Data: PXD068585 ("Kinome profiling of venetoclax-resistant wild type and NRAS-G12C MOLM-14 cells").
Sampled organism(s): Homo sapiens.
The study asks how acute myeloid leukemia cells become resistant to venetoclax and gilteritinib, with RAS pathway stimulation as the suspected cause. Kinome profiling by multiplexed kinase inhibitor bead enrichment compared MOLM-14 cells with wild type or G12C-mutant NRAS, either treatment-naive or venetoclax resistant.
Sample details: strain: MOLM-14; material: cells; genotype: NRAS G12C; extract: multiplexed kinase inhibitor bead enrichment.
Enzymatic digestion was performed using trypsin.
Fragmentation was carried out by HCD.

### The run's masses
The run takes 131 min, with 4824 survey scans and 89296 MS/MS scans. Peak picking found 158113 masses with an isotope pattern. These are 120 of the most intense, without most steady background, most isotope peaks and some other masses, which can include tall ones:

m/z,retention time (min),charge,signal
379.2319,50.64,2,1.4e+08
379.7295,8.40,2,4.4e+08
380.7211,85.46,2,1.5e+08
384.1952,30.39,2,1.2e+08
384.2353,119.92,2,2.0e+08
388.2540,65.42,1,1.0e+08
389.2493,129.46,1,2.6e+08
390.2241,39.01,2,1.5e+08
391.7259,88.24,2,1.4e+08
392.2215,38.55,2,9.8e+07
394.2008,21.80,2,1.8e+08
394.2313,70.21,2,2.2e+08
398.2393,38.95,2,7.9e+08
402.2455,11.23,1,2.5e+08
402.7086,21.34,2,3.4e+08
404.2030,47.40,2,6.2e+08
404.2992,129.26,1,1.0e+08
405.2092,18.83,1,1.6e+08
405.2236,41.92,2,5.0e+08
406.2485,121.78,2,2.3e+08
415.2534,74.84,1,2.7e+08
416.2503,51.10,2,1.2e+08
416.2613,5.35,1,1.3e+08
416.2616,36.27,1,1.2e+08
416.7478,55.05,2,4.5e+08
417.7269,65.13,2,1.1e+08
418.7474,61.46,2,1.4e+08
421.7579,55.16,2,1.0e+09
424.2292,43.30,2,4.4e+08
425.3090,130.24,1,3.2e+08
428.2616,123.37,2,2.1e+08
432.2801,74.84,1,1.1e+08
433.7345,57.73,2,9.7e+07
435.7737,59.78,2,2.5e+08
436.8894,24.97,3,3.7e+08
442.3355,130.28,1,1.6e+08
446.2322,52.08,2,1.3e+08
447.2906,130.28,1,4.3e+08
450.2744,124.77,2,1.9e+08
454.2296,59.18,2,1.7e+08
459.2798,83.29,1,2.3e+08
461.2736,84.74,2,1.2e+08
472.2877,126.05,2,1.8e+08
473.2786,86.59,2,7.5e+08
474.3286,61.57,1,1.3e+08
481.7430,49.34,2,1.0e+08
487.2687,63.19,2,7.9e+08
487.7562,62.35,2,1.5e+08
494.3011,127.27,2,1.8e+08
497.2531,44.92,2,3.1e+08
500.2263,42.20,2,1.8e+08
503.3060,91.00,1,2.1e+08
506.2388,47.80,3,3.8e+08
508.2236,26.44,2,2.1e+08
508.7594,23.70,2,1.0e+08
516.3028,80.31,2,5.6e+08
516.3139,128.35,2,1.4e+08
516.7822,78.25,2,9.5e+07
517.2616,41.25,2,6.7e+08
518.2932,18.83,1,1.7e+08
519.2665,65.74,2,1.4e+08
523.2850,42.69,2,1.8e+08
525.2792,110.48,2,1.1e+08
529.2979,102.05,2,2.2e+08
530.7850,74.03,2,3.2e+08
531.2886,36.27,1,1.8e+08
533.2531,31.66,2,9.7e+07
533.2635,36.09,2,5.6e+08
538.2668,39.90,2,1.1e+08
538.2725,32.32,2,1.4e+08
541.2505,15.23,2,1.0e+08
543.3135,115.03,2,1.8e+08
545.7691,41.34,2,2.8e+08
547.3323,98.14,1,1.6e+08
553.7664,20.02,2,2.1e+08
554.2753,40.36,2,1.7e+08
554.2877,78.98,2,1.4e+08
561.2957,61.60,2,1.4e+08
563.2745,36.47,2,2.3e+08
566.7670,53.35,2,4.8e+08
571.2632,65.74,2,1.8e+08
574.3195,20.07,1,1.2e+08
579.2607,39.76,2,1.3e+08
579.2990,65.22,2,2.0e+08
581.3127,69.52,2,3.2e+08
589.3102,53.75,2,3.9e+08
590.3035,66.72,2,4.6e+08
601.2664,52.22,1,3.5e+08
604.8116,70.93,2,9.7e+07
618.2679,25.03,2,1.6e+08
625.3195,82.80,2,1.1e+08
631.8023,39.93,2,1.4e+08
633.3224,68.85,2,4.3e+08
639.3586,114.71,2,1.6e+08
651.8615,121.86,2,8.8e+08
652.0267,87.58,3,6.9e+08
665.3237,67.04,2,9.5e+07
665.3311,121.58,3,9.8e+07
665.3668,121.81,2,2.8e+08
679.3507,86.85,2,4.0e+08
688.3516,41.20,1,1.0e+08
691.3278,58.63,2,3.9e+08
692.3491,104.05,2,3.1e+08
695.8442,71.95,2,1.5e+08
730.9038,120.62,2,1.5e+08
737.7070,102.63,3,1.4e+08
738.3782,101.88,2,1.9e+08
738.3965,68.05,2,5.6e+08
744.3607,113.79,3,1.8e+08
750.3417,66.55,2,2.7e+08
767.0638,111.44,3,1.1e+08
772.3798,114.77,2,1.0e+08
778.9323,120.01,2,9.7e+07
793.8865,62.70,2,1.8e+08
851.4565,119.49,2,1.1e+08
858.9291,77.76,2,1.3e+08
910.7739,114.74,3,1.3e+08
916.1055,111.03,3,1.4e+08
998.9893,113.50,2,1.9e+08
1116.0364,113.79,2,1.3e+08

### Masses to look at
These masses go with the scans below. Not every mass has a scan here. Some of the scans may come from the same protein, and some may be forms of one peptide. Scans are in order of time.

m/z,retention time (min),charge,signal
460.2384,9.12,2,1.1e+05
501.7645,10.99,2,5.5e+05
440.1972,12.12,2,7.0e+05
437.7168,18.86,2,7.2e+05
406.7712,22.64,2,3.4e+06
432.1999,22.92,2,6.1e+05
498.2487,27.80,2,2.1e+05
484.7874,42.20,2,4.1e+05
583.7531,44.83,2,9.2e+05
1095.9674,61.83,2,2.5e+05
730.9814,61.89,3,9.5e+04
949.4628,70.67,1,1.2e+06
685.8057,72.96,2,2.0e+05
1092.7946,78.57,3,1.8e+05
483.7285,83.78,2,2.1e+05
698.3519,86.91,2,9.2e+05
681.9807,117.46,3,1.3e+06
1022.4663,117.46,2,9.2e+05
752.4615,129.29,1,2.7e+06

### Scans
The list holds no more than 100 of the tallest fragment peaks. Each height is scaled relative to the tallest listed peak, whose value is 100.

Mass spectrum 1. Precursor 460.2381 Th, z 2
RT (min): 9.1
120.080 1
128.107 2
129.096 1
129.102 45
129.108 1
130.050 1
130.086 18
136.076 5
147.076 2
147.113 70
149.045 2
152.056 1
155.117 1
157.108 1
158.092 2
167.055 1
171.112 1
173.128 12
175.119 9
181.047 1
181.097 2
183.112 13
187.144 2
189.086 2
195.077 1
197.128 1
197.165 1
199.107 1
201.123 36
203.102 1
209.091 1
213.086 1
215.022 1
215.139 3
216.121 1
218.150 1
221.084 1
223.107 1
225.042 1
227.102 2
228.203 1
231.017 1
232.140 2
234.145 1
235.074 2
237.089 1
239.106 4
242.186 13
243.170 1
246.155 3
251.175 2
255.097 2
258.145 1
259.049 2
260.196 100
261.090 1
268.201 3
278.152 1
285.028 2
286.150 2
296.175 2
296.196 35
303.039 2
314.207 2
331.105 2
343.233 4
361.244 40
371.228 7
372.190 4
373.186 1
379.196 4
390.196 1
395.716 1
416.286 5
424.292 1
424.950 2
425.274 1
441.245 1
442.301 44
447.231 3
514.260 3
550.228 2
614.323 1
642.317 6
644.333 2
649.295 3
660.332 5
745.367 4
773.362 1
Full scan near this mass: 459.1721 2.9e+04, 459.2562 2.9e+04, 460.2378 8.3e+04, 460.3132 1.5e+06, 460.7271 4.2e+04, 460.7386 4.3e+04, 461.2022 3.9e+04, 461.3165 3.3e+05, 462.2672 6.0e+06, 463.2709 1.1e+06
Fragment ions: y1-H2O (129.102), y1-NH3 (130.086), y1 (147.113), y2 (278.152), b2 (286.150), y6 2+ (395.716), b4 (514.260), a5 (614.323), b5 (642.317), a6 (745.367), b6 (773.362)
Ranking:
  ERVEQMK (prob. 95%)

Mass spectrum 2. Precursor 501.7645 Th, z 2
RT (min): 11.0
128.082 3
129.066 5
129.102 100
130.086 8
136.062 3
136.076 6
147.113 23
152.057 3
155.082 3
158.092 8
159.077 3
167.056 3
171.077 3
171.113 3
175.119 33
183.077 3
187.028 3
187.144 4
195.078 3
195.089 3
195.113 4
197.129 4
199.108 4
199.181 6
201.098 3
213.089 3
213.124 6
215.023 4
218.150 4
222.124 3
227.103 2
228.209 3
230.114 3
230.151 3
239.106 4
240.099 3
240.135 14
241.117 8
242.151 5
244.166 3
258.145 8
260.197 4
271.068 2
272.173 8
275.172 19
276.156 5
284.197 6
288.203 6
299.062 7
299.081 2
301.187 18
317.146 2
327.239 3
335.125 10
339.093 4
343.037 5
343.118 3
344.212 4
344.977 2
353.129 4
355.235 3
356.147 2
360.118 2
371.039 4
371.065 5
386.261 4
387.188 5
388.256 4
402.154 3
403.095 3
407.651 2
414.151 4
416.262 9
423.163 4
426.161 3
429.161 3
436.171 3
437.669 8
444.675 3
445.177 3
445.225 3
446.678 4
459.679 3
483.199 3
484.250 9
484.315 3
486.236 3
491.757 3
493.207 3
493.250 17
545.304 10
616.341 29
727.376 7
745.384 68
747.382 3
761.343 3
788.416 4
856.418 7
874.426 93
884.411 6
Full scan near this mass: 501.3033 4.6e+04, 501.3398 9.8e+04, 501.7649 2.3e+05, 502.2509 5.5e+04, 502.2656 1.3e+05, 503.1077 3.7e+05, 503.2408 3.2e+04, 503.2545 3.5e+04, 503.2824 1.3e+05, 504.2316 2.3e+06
Fragment ions: y1-NH3 (158.092), y1 (175.119), a2 (230.151), b2-H2O (240.135), b2-NH3 (241.117), internal-QL (242.151), b2 (258.145), y2 (288.203), b3 (387.188), y3 (416.262), p-NH3 2+ (493.250), y4 (545.304), y5 (616.341), y6-H2O (727.376), y6 (745.384), y7-H2O (856.418), y7 (874.426)
Ranking:
  KEEAEQLR (prob. 99%)

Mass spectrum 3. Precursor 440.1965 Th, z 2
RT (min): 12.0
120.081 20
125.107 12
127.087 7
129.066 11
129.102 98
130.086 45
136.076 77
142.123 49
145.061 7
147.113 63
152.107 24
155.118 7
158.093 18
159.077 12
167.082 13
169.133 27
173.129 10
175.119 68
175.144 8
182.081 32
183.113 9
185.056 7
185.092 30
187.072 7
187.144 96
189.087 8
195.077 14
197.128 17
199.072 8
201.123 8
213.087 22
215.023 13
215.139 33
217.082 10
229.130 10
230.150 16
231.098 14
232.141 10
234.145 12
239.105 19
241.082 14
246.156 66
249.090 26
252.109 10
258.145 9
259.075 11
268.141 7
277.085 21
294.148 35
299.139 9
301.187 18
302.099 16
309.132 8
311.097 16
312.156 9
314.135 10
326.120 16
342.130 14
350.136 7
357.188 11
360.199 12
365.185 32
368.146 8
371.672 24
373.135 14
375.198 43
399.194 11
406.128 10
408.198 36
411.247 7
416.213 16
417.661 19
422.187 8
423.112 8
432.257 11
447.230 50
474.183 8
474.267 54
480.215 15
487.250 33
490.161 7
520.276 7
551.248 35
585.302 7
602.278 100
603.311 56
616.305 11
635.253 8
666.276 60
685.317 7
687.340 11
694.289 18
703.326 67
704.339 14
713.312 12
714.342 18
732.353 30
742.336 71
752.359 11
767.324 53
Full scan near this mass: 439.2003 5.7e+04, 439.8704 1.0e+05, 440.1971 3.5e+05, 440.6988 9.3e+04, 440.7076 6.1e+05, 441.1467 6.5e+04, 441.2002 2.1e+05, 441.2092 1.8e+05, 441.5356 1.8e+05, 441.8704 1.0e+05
Fragment ions: y1-NH3 (158.093), y1 (175.119), b2-CH4SO (213.087), y2-NH3 (229.130), y2 (246.156), a2 (249.090), b2-H2O (259.075), b2 (277.085), b3-CH4SO (342.130), y3-H2O (357.188), y3 (375.198), b3 (406.128), p-CH4SO 2+ (408.198), y4 (474.267), y5-H2O (585.302), y5 (603.311), y6-H2O (714.342), y6 (732.353)
Ranking:
  M(ox)EEVEAR (prob. 99%)
Probably co-isolated: LTDADAM(ox)K, charge 2, m/z 440.71; its peaks: y1 (147.113), b2 (215.139), y2 (294.148), y3 (365.185), y4 (480.215), y5 (551.248), y6 (666.276), y7 (767.324)

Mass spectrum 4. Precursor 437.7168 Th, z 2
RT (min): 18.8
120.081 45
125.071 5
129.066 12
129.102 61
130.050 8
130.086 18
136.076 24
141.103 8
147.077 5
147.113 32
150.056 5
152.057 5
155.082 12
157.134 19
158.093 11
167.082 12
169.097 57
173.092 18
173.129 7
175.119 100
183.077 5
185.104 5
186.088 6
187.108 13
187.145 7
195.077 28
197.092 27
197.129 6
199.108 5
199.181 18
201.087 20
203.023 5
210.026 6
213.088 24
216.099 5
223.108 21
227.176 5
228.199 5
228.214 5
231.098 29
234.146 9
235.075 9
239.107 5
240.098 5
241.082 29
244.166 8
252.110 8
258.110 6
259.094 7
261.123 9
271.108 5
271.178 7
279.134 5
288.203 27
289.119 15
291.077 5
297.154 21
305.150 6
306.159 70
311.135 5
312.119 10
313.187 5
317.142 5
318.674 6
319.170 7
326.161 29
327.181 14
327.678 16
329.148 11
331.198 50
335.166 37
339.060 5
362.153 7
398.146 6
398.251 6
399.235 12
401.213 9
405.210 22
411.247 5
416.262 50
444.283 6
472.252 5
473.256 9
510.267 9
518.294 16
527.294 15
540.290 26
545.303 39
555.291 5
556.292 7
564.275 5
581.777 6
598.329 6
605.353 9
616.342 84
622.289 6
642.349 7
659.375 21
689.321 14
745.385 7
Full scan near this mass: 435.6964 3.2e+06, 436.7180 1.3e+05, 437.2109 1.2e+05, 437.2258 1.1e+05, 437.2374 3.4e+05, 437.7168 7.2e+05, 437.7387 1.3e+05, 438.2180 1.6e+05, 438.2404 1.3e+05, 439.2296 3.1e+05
Against scan 2, this peptide measures about 128.10 Da lighter. Shared peaks include that scan's y1, y2, y3, y4, y5 and y6. Moved by the same mass: that scan's b3 to 259.094 (b2 here).
Fragment ions: y1-NH3 (158.093), y1 (175.119), a2 (231.098), b2-H2O (241.082), b2 (259.094), y2-NH3 (271.178), y2 (288.203), internal-AEQ-H2O (311.135), b3-H2O (312.119), internal-AEQ (329.148), y3-H2O (398.251), y3-NH3 (399.235), y3 (416.262), y4-H2O (527.294), y4 (545.303), y5-H2O (598.329), y5 (616.342), y6 (745.385)
Ranking:
  EEAEQLR (prob. 99%)

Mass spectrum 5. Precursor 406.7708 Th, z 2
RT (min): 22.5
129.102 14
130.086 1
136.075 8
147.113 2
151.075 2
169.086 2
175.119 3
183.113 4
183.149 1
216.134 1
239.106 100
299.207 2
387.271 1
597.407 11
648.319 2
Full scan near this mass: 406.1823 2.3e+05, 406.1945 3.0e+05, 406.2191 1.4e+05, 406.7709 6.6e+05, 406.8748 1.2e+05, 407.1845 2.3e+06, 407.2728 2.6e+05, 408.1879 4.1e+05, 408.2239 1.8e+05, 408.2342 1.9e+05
Fragment ions: y1 (175.119), b2 (216.134), y5 2+ (299.207), y3 (387.271), y5 (597.407)
Ranking:
  SKPILVR (prob. 50%)

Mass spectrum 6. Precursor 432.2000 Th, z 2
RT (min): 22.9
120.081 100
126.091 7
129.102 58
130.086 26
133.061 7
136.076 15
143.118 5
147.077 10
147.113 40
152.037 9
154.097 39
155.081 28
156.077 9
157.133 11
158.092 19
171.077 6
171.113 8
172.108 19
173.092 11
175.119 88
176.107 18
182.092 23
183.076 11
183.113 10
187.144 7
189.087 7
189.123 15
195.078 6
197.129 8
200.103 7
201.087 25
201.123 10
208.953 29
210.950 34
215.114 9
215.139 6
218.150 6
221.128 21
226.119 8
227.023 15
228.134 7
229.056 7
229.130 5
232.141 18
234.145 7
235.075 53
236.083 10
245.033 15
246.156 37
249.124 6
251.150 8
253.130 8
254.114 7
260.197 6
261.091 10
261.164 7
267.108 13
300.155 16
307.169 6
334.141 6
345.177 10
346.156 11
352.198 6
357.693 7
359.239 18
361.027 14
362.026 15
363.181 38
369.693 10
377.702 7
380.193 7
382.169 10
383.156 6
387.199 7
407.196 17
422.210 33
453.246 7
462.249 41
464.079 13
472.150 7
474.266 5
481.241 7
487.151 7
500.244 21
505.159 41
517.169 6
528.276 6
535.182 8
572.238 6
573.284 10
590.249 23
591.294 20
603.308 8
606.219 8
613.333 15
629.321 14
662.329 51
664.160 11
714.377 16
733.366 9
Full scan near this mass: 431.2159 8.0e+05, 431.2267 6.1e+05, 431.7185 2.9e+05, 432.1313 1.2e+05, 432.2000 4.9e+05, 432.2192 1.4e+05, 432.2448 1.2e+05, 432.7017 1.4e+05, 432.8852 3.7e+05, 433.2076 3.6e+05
Against scan 3, the neutral mass is about 15.99 Da lighter. The peaks in common include scan 3's y1, y2, y4 and y5. Moved by the same mass: scan 3's b2 to 261.091.
Fragment ions: y1-NH3 (158.092), y1 (175.119), y2-NH3 (229.130), y2 (246.156), b2 (261.091), y4 (474.266), y5 (603.308)
Ranking:
  MEEVEAR (prob. 75%)

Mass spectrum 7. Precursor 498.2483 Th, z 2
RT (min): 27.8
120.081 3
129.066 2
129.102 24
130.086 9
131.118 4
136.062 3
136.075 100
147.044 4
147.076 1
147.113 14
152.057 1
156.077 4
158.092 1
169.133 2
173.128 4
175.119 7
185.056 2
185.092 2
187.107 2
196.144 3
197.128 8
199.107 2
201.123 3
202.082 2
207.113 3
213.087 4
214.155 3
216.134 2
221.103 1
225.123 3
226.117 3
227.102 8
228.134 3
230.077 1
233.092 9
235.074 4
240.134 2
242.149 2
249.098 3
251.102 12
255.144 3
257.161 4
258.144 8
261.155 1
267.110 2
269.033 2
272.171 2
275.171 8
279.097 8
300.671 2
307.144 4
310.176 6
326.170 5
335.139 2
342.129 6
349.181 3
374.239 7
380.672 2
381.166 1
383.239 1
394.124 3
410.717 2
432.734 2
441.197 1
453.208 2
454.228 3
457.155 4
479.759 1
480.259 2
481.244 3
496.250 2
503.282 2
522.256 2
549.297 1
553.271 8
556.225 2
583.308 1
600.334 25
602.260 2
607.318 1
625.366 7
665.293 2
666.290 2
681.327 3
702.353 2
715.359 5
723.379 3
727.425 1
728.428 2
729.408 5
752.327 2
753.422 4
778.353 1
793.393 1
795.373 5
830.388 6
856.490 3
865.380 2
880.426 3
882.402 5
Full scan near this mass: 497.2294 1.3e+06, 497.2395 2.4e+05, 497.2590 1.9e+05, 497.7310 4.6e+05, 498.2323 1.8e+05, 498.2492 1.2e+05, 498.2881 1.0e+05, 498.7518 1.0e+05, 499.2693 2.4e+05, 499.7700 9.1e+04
Fragment ions: immonium F (120.081), y1-NH3 (158.092), a2 (173.128), y1 (175.119), b2 (201.123), y3 (349.181), y4 (496.250), y5 (553.271), y6 (681.327), y7-NH3 (778.353), y7 (795.373), y8-NH3 (865.380), y8 (882.402)
Ranking:
  LSNQGFSSR (prob. 90%)

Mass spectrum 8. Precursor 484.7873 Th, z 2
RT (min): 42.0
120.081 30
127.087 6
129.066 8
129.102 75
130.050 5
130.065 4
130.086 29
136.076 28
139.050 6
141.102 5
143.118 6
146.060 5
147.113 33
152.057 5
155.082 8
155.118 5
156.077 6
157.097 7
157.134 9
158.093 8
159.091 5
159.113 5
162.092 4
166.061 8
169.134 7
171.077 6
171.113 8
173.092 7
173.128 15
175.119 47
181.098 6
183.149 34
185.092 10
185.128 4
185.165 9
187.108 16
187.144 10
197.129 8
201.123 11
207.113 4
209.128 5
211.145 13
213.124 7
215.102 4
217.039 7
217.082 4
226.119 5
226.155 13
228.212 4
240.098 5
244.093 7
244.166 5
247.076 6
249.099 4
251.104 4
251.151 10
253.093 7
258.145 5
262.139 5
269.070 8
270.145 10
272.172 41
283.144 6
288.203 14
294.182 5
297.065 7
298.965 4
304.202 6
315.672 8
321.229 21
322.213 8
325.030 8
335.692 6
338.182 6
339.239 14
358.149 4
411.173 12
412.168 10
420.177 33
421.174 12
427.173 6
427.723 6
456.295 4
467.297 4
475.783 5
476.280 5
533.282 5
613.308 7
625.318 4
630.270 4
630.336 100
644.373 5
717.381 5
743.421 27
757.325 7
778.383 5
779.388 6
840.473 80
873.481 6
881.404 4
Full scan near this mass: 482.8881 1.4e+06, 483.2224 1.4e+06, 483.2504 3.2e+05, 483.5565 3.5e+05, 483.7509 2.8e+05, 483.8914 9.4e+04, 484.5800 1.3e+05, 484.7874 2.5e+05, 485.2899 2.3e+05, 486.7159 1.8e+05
Fragment ions: y1-NH3 (158.093), immonium W (159.091), y1 (175.119), b2-NH3 (209.128), b2 (226.155), y5 2+ (315.672), b3-H2O (321.229), b3-NH3 (322.213), b3 (339.239), p-H2O 2+ (475.783), p-NH3 2+ (476.280), y4 (533.282), y5-NH3 (613.308), y5 (630.336), y6 (743.421), y7 (840.473)
Ranking:
  KPIPTWAR (prob. 99%)

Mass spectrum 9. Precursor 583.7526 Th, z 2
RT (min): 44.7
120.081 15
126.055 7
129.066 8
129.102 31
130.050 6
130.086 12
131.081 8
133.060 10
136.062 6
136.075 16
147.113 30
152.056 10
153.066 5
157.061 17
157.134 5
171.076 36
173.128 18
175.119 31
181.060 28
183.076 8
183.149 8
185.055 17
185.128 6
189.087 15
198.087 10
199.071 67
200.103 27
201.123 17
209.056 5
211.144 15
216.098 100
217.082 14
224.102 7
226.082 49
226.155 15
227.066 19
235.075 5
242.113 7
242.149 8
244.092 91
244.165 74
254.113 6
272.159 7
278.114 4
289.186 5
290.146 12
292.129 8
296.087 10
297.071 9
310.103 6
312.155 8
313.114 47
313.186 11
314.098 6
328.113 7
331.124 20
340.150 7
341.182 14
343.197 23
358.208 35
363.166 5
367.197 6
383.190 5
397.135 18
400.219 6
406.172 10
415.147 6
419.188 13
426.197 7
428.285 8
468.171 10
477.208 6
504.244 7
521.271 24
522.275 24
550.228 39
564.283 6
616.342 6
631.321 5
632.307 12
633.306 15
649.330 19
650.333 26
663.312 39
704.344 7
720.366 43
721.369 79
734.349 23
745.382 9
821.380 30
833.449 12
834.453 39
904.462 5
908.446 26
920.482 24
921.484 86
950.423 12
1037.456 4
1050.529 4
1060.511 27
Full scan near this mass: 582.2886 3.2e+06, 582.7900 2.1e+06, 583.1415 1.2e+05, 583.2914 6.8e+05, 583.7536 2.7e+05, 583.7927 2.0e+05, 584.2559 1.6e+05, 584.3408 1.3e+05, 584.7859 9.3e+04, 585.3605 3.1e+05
Fragment ions: y1 (175.119), a2 (189.087), b2-H2O (199.071), b2 (217.082), y2 (290.146), b3-H2O (328.113), b4-H2O (415.147), y3 (419.188), y4 (550.228), y5 (663.312), y6 (734.349), y7 (821.380), y8 (950.423), y9 (1037.456)
Ranking:
  ESESALMEDR (prob. 99%)
Probably co-isolated: NESLAQYNPK, charge 2, m/z 582.29; its peaks: y1 (147.113), b2 (244.092), y2 (244.165), b3 (331.124), y3 (358.208), y4 (521.271), y5 (649.330), y6 (720.366), y7 (833.449), y8 (920.482)

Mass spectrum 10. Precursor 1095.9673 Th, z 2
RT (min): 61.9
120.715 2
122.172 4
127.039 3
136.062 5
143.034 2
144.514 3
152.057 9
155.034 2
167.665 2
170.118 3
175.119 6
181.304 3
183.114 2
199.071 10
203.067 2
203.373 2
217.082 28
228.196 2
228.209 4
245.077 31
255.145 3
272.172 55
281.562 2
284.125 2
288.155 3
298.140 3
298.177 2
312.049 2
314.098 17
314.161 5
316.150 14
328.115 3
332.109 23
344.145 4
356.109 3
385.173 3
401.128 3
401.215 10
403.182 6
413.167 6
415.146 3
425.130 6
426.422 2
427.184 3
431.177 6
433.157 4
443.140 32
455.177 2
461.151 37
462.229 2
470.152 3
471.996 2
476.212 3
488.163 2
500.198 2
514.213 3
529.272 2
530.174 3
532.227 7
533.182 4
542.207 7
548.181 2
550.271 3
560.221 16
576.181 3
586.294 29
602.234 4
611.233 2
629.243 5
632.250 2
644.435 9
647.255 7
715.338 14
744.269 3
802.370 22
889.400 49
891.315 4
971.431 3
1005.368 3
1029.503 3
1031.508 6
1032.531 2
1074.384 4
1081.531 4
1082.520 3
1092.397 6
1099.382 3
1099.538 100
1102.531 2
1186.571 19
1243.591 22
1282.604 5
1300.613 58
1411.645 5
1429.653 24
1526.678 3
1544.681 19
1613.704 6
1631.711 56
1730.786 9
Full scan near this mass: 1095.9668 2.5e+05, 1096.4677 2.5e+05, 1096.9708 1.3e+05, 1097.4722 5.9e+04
Fragment ions: y1 (175.119), internal-SD (203.067), a2 (217.082), b2 (245.077), y2-NH3 (255.145), y2 (272.172), internal-ISS (288.155), internal-SEV-H2O (298.140), internal-SPI (298.177), b3-H2O (314.098), internal-SEV (316.150), b3 (332.109), y3 (401.215), internal-SEVS (403.182), internal-EVSD (431.177), a4 (433.157), b4-H2O (443.140), b4 (461.151), y4 (529.272), a5 (532.227), b5-H2O (542.207), y10 2+ (550.271), b5 (560.221), y5 (586.294), b6-H2O (629.243), b6 (647.255), y6 (715.338), b7-H2O (744.269), y7 (802.370), y8 (889.400), b8 (891.315), b10 (1005.368), b11-H2O (1074.384), y10-H2O (1081.531), y10-NH3 (1082.520), b11 (1092.397), y10 (1099.538), y11 (1186.571), y12 (1243.591), y13-H2O (1282.604), y13 (1300.613), y14-H2O (1411.645), y14 (1429.653), y15-H2O (1526.678), y15 (1544.681), y16-H2O (1613.704), y16 (1631.711), y17 (1730.786)
Ranking:
  DESEVSDEGGSPISSEGQEPR (prob. 99%)

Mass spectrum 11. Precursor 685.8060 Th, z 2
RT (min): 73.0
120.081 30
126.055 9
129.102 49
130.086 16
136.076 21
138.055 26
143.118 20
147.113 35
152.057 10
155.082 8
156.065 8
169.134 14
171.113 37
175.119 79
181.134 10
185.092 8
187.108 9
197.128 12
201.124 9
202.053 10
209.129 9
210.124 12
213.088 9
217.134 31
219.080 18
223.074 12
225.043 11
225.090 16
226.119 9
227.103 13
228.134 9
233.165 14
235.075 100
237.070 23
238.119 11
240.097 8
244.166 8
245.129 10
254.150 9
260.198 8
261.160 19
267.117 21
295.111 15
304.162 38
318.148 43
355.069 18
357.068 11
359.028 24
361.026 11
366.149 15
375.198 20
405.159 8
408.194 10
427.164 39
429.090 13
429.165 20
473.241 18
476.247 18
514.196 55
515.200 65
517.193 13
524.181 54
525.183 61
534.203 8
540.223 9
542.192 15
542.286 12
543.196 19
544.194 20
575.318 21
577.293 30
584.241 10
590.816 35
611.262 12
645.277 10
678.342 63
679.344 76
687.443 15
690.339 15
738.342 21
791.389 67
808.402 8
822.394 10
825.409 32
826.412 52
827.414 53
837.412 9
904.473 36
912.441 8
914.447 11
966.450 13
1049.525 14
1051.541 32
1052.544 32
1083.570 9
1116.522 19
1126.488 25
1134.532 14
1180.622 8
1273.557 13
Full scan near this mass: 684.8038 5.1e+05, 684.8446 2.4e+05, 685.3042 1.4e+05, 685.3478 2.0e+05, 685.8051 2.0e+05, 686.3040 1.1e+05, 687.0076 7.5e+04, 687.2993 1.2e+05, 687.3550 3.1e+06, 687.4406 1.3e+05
Fragment ions: immonium F (120.081), immonium Y (136.076), y1 (175.119), a2 (217.134), b2 (245.129), y2 (304.162), b3 (405.159), b4 (534.203), y6 (738.342), y7 (837.412), y8 (966.450), y9 (1126.488), y10 (1273.557)
Ranking:
  PFC(cam)EVYVGDER (prob. 90%)

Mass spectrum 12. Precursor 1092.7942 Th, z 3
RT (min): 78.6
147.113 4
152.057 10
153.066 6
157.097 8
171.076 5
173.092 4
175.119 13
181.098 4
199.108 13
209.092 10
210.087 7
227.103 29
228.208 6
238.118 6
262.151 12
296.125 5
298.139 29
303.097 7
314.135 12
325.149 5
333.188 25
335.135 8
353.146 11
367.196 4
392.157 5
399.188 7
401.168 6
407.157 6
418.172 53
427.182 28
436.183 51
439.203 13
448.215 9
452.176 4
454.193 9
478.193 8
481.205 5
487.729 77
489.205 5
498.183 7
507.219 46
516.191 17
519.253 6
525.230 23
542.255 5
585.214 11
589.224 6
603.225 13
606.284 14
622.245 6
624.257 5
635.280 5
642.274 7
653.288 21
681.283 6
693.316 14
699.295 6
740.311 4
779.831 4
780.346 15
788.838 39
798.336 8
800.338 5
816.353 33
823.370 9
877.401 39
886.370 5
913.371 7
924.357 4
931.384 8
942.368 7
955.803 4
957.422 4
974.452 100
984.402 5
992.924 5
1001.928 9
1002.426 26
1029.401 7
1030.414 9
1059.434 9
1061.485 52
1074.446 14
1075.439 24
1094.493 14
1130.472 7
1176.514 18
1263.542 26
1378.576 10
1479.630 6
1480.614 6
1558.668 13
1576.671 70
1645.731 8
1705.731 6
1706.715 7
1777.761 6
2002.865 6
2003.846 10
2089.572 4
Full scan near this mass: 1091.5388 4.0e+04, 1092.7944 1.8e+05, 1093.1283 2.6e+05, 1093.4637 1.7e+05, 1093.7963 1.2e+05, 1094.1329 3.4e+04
Fragment ions: internal-TA (173.092), y1 (175.119), a2 (181.098), internal-PT (199.108), b2 (209.092), internal-PE (227.103), a3 (238.118), y2 (262.151), internal-SPE-H2O (296.125), internal-PEA (298.139), internal-SPE (314.135), a4 (325.149), y3 (333.188), b4-H2O (335.135), b4 (353.146), internal-AEPT (399.188), internal-PTDS (401.168), internal-QYD (407.157), internal-PEAE (427.182), b5-H2O (436.183), y9 2+ (439.203), y4 (448.215), b5 (454.193), internal-AQYD (478.193), y10 2+ (487.729), b6-H2O (507.219), internal-PTDSD (516.191), y5 (519.253), b6 (525.230), internal-PGSTAQ (542.255), internal-PTDSDS (603.225), y6 (606.284), b7-H2O (635.280), b7 (653.288), y14-NH3 2+ (681.283), y7 (693.316), y15 2+ (740.311), y16-H2O 2+ (779.831), y8 (780.346), y16 2+ (788.838), b8-H2O (798.336), b8 (816.353), y9 (877.401), b9-H2O (913.371), b9 (931.384), y10-NH3 (957.422), y10 (974.452), b10-H2O (984.402), y20-H2O 2+ (992.924), y20 2+ (1001.928), b10 (1002.426), b11 (1059.434), y11 (1061.485), b12 (1130.472), y12 (1176.514), y13 (1263.542), y14 (1378.576), y15 (1479.630), y16-H2O (1558.668), y16 (1576.671), y20 (2002.865)
Ranking:
  (pyro)-QPGSTAQYDAGAGSPEAEPTDSDSPPSSSADASR (prob. 99%)

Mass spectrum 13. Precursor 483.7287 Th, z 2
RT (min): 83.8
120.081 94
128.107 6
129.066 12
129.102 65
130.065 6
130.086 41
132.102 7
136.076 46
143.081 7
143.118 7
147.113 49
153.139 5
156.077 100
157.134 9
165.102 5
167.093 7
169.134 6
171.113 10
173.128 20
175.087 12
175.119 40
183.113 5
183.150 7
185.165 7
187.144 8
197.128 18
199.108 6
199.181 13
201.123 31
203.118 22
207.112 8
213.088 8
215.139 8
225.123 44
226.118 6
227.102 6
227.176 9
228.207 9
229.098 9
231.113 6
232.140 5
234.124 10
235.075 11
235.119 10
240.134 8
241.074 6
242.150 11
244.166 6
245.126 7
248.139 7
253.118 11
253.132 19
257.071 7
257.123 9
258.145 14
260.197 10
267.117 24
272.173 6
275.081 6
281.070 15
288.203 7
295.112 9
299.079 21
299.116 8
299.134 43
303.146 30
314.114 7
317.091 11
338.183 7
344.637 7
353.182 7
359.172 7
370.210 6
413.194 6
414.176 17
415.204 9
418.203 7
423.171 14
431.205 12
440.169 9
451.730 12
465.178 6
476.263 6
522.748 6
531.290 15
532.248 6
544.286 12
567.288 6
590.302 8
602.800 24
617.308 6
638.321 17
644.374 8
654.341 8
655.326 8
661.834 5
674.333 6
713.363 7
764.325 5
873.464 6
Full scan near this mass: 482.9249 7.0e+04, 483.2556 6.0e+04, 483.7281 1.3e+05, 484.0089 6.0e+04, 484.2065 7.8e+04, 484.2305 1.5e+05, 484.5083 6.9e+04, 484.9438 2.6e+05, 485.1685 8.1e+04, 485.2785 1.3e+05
Fragment ions: immonium F (120.081), y1 (156.077), b2-CH4SO (231.113), a2 (267.117), b2 (295.112), y2 (303.146), b3-CH4SO (359.172), internal-QIQ (370.210), y3-H2O (413.194), y3-NH3 (414.176), b3 (423.171), y3 (431.205), p-CH4SO 2+ (451.730), y4 (544.286), y5-NH3 (655.326)
Ranking:
  M(ox)FQIQFH (prob. 98%)

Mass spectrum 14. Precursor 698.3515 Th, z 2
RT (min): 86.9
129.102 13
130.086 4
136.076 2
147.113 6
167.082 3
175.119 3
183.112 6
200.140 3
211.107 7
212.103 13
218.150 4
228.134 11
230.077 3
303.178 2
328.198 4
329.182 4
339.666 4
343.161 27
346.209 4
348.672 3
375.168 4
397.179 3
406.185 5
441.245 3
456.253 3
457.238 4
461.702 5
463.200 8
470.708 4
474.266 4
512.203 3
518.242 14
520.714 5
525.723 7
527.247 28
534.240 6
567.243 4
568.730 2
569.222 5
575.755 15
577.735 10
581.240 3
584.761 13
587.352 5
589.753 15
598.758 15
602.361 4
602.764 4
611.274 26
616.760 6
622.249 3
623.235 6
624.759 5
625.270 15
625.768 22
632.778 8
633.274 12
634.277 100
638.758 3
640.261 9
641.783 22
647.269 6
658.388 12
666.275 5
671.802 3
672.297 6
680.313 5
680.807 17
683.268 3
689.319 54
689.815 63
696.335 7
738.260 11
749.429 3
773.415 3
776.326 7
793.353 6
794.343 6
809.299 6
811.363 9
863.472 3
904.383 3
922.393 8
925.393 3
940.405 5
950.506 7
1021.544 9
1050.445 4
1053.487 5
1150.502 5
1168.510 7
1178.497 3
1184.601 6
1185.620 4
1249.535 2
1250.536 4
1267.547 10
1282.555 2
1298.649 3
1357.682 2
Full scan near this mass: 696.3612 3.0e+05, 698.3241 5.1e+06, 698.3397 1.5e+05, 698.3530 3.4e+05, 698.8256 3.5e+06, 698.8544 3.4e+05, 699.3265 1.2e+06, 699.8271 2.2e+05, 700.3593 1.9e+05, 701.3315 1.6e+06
Fragment ions: immonium Y (136.076), y1 (175.119), b2 (212.103), y3 (303.178), b3 (375.168), y6 (602.361), b6 (647.269), y7 (749.429), b7-H2O (776.326), b7 (794.343), y8 (863.472), y9 (950.506), y10 (1021.544), y11 (1184.601), y12 (1298.649)
Ranking:
  PNYASNFSVIGAR (prob. 90%)

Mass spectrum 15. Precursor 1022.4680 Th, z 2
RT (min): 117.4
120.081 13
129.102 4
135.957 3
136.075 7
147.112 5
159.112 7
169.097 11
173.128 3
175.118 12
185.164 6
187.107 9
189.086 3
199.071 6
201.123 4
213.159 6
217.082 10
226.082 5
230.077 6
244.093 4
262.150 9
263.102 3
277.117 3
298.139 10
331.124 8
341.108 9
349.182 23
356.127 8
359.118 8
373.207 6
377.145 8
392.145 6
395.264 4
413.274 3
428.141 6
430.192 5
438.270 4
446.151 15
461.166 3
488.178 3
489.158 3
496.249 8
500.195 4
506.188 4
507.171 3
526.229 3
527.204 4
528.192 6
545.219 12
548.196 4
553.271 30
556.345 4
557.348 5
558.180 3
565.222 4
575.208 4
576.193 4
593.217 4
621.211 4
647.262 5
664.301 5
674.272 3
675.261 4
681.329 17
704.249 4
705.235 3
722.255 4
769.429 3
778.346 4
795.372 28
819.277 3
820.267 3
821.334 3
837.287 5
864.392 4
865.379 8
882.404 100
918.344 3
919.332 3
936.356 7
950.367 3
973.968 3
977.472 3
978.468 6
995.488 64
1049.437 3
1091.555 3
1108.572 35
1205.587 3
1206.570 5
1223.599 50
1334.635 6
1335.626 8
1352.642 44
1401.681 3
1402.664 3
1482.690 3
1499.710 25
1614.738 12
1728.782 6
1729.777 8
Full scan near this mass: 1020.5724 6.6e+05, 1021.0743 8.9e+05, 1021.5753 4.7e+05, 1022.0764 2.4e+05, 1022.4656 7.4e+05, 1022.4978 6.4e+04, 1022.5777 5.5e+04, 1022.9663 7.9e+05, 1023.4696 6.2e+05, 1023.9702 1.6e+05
Compared with scan 7, the neutral mass is about 1048.44 Da heavier. The peaks in common include that scan's y1, y3, y4, y5, y6, y7 and y8.
Fragment ions: immonium F (120.081), a2 (159.112), b2-H2O (169.097), internal-LS-CO (173.128), y1 (175.118), b2 (187.107), internal-SE-CO (189.086), internal-SE-H2O (199.071), internal-LS (201.123), internal-SE (217.082), internal-EN-H2O (226.082), internal-ND (230.077), internal-EN (244.093), y2 (262.150), internal-DF (263.102), internal-FE (277.117), b3-H2O (298.139), internal-SEN (331.124), internal-END-H2O (341.108), y3 (349.182), internal-END (359.118), internal-NDF (377.145), internal-DFE (392.145), b4 (430.192), internal-SEND (446.151), y4 (496.249), internal-ENDF (506.188), internal-DFED (507.171), b5-H2O (527.204), b5-NH3 (528.192), b5 (545.219), y5 (553.271), y6-NH3 (664.301), b6-H2O (674.272), b6-NH3 (675.261), y6 (681.329), y7-NH3 (778.346), y7 (795.372), b7 (821.334), y8-H2O (864.392), y8-NH3 (865.379), y8 (882.404), b8-H2O (918.344), b8-NH3 (919.332), b8 (936.356), y9-H2O (977.472), y9-NH3 (978.468), y9 (995.488), b9 (1049.437), y10-NH3 (1091.555), y10 (1108.572), y11-H2O (1205.587), y11-NH3 (1206.570), y11 (1223.599), y12-H2O (1334.635), y12-NH3 (1335.626), y12 (1352.642), y13-NH3 (1482.690), y13 (1499.710), y14 (1614.738), y15 (1728.782), y15 M+1 (1729.777)
Ranking:
  VSENDFEDLLSNQGFSSR (prob. 99%)

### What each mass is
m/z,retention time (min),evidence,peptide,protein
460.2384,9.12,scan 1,ERVEQMK,INCENP
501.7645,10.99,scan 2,KEEAEQLR,INCENP
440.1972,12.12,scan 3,M(ox)EEVEAR,INCENP
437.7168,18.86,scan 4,EEAEQLR,INCENP
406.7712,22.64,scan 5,SKPILVR (uncertain),"GAK, if the peptide is right"
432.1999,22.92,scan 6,MEEVEAR (uncertain),"INCENP, if the peptide is right"
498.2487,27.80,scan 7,LSNQGFSSR,GAK
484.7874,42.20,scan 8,KPIPTWAR,INCENP
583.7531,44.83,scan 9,ESESALMEDR,GAK
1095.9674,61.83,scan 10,DESEVSDEGGSPISSEGQEPR,GAK
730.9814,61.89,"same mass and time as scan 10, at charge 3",DESEVSDEGGSPISSEGQEPR,GAK
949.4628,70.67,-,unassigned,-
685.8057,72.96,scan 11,PFC(cam)EVYVGDER,GAK
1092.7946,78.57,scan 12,(pyro)-QPGSTAQYDAGAGSPEAEPTDSDSPPSSSADASR,GAK
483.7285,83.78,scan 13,M(ox)FQIQFH,GAK
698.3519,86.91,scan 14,PNYASNFSVIGAR,GAK
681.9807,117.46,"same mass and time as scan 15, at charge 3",VSENDFEDLLSNQGFSSR,GAK
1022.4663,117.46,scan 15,VSENDFEDLLSNQGFSSR,GAK
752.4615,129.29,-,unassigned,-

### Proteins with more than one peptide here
- Scans 1, 2, 3, 4 and 8: 5 peptides of Inner centromere protein (INCENP, Q9NQS7). These scans cover residues 548-555, 586-592, 632-638 and 840-847 of its 918 residues. Scan 6 may belong here too.
- Scans 7, 9, 10, 11, 12, 13, 14 and 15: 8 peptides of Cyclin-G-associated kinase (GAK, O14976). These scans cover residues 597-607, 664-670, 757-790, 814-844, 1147-1159 and 1175-1192 of its 1311 residues. Scan 5 may belong here too.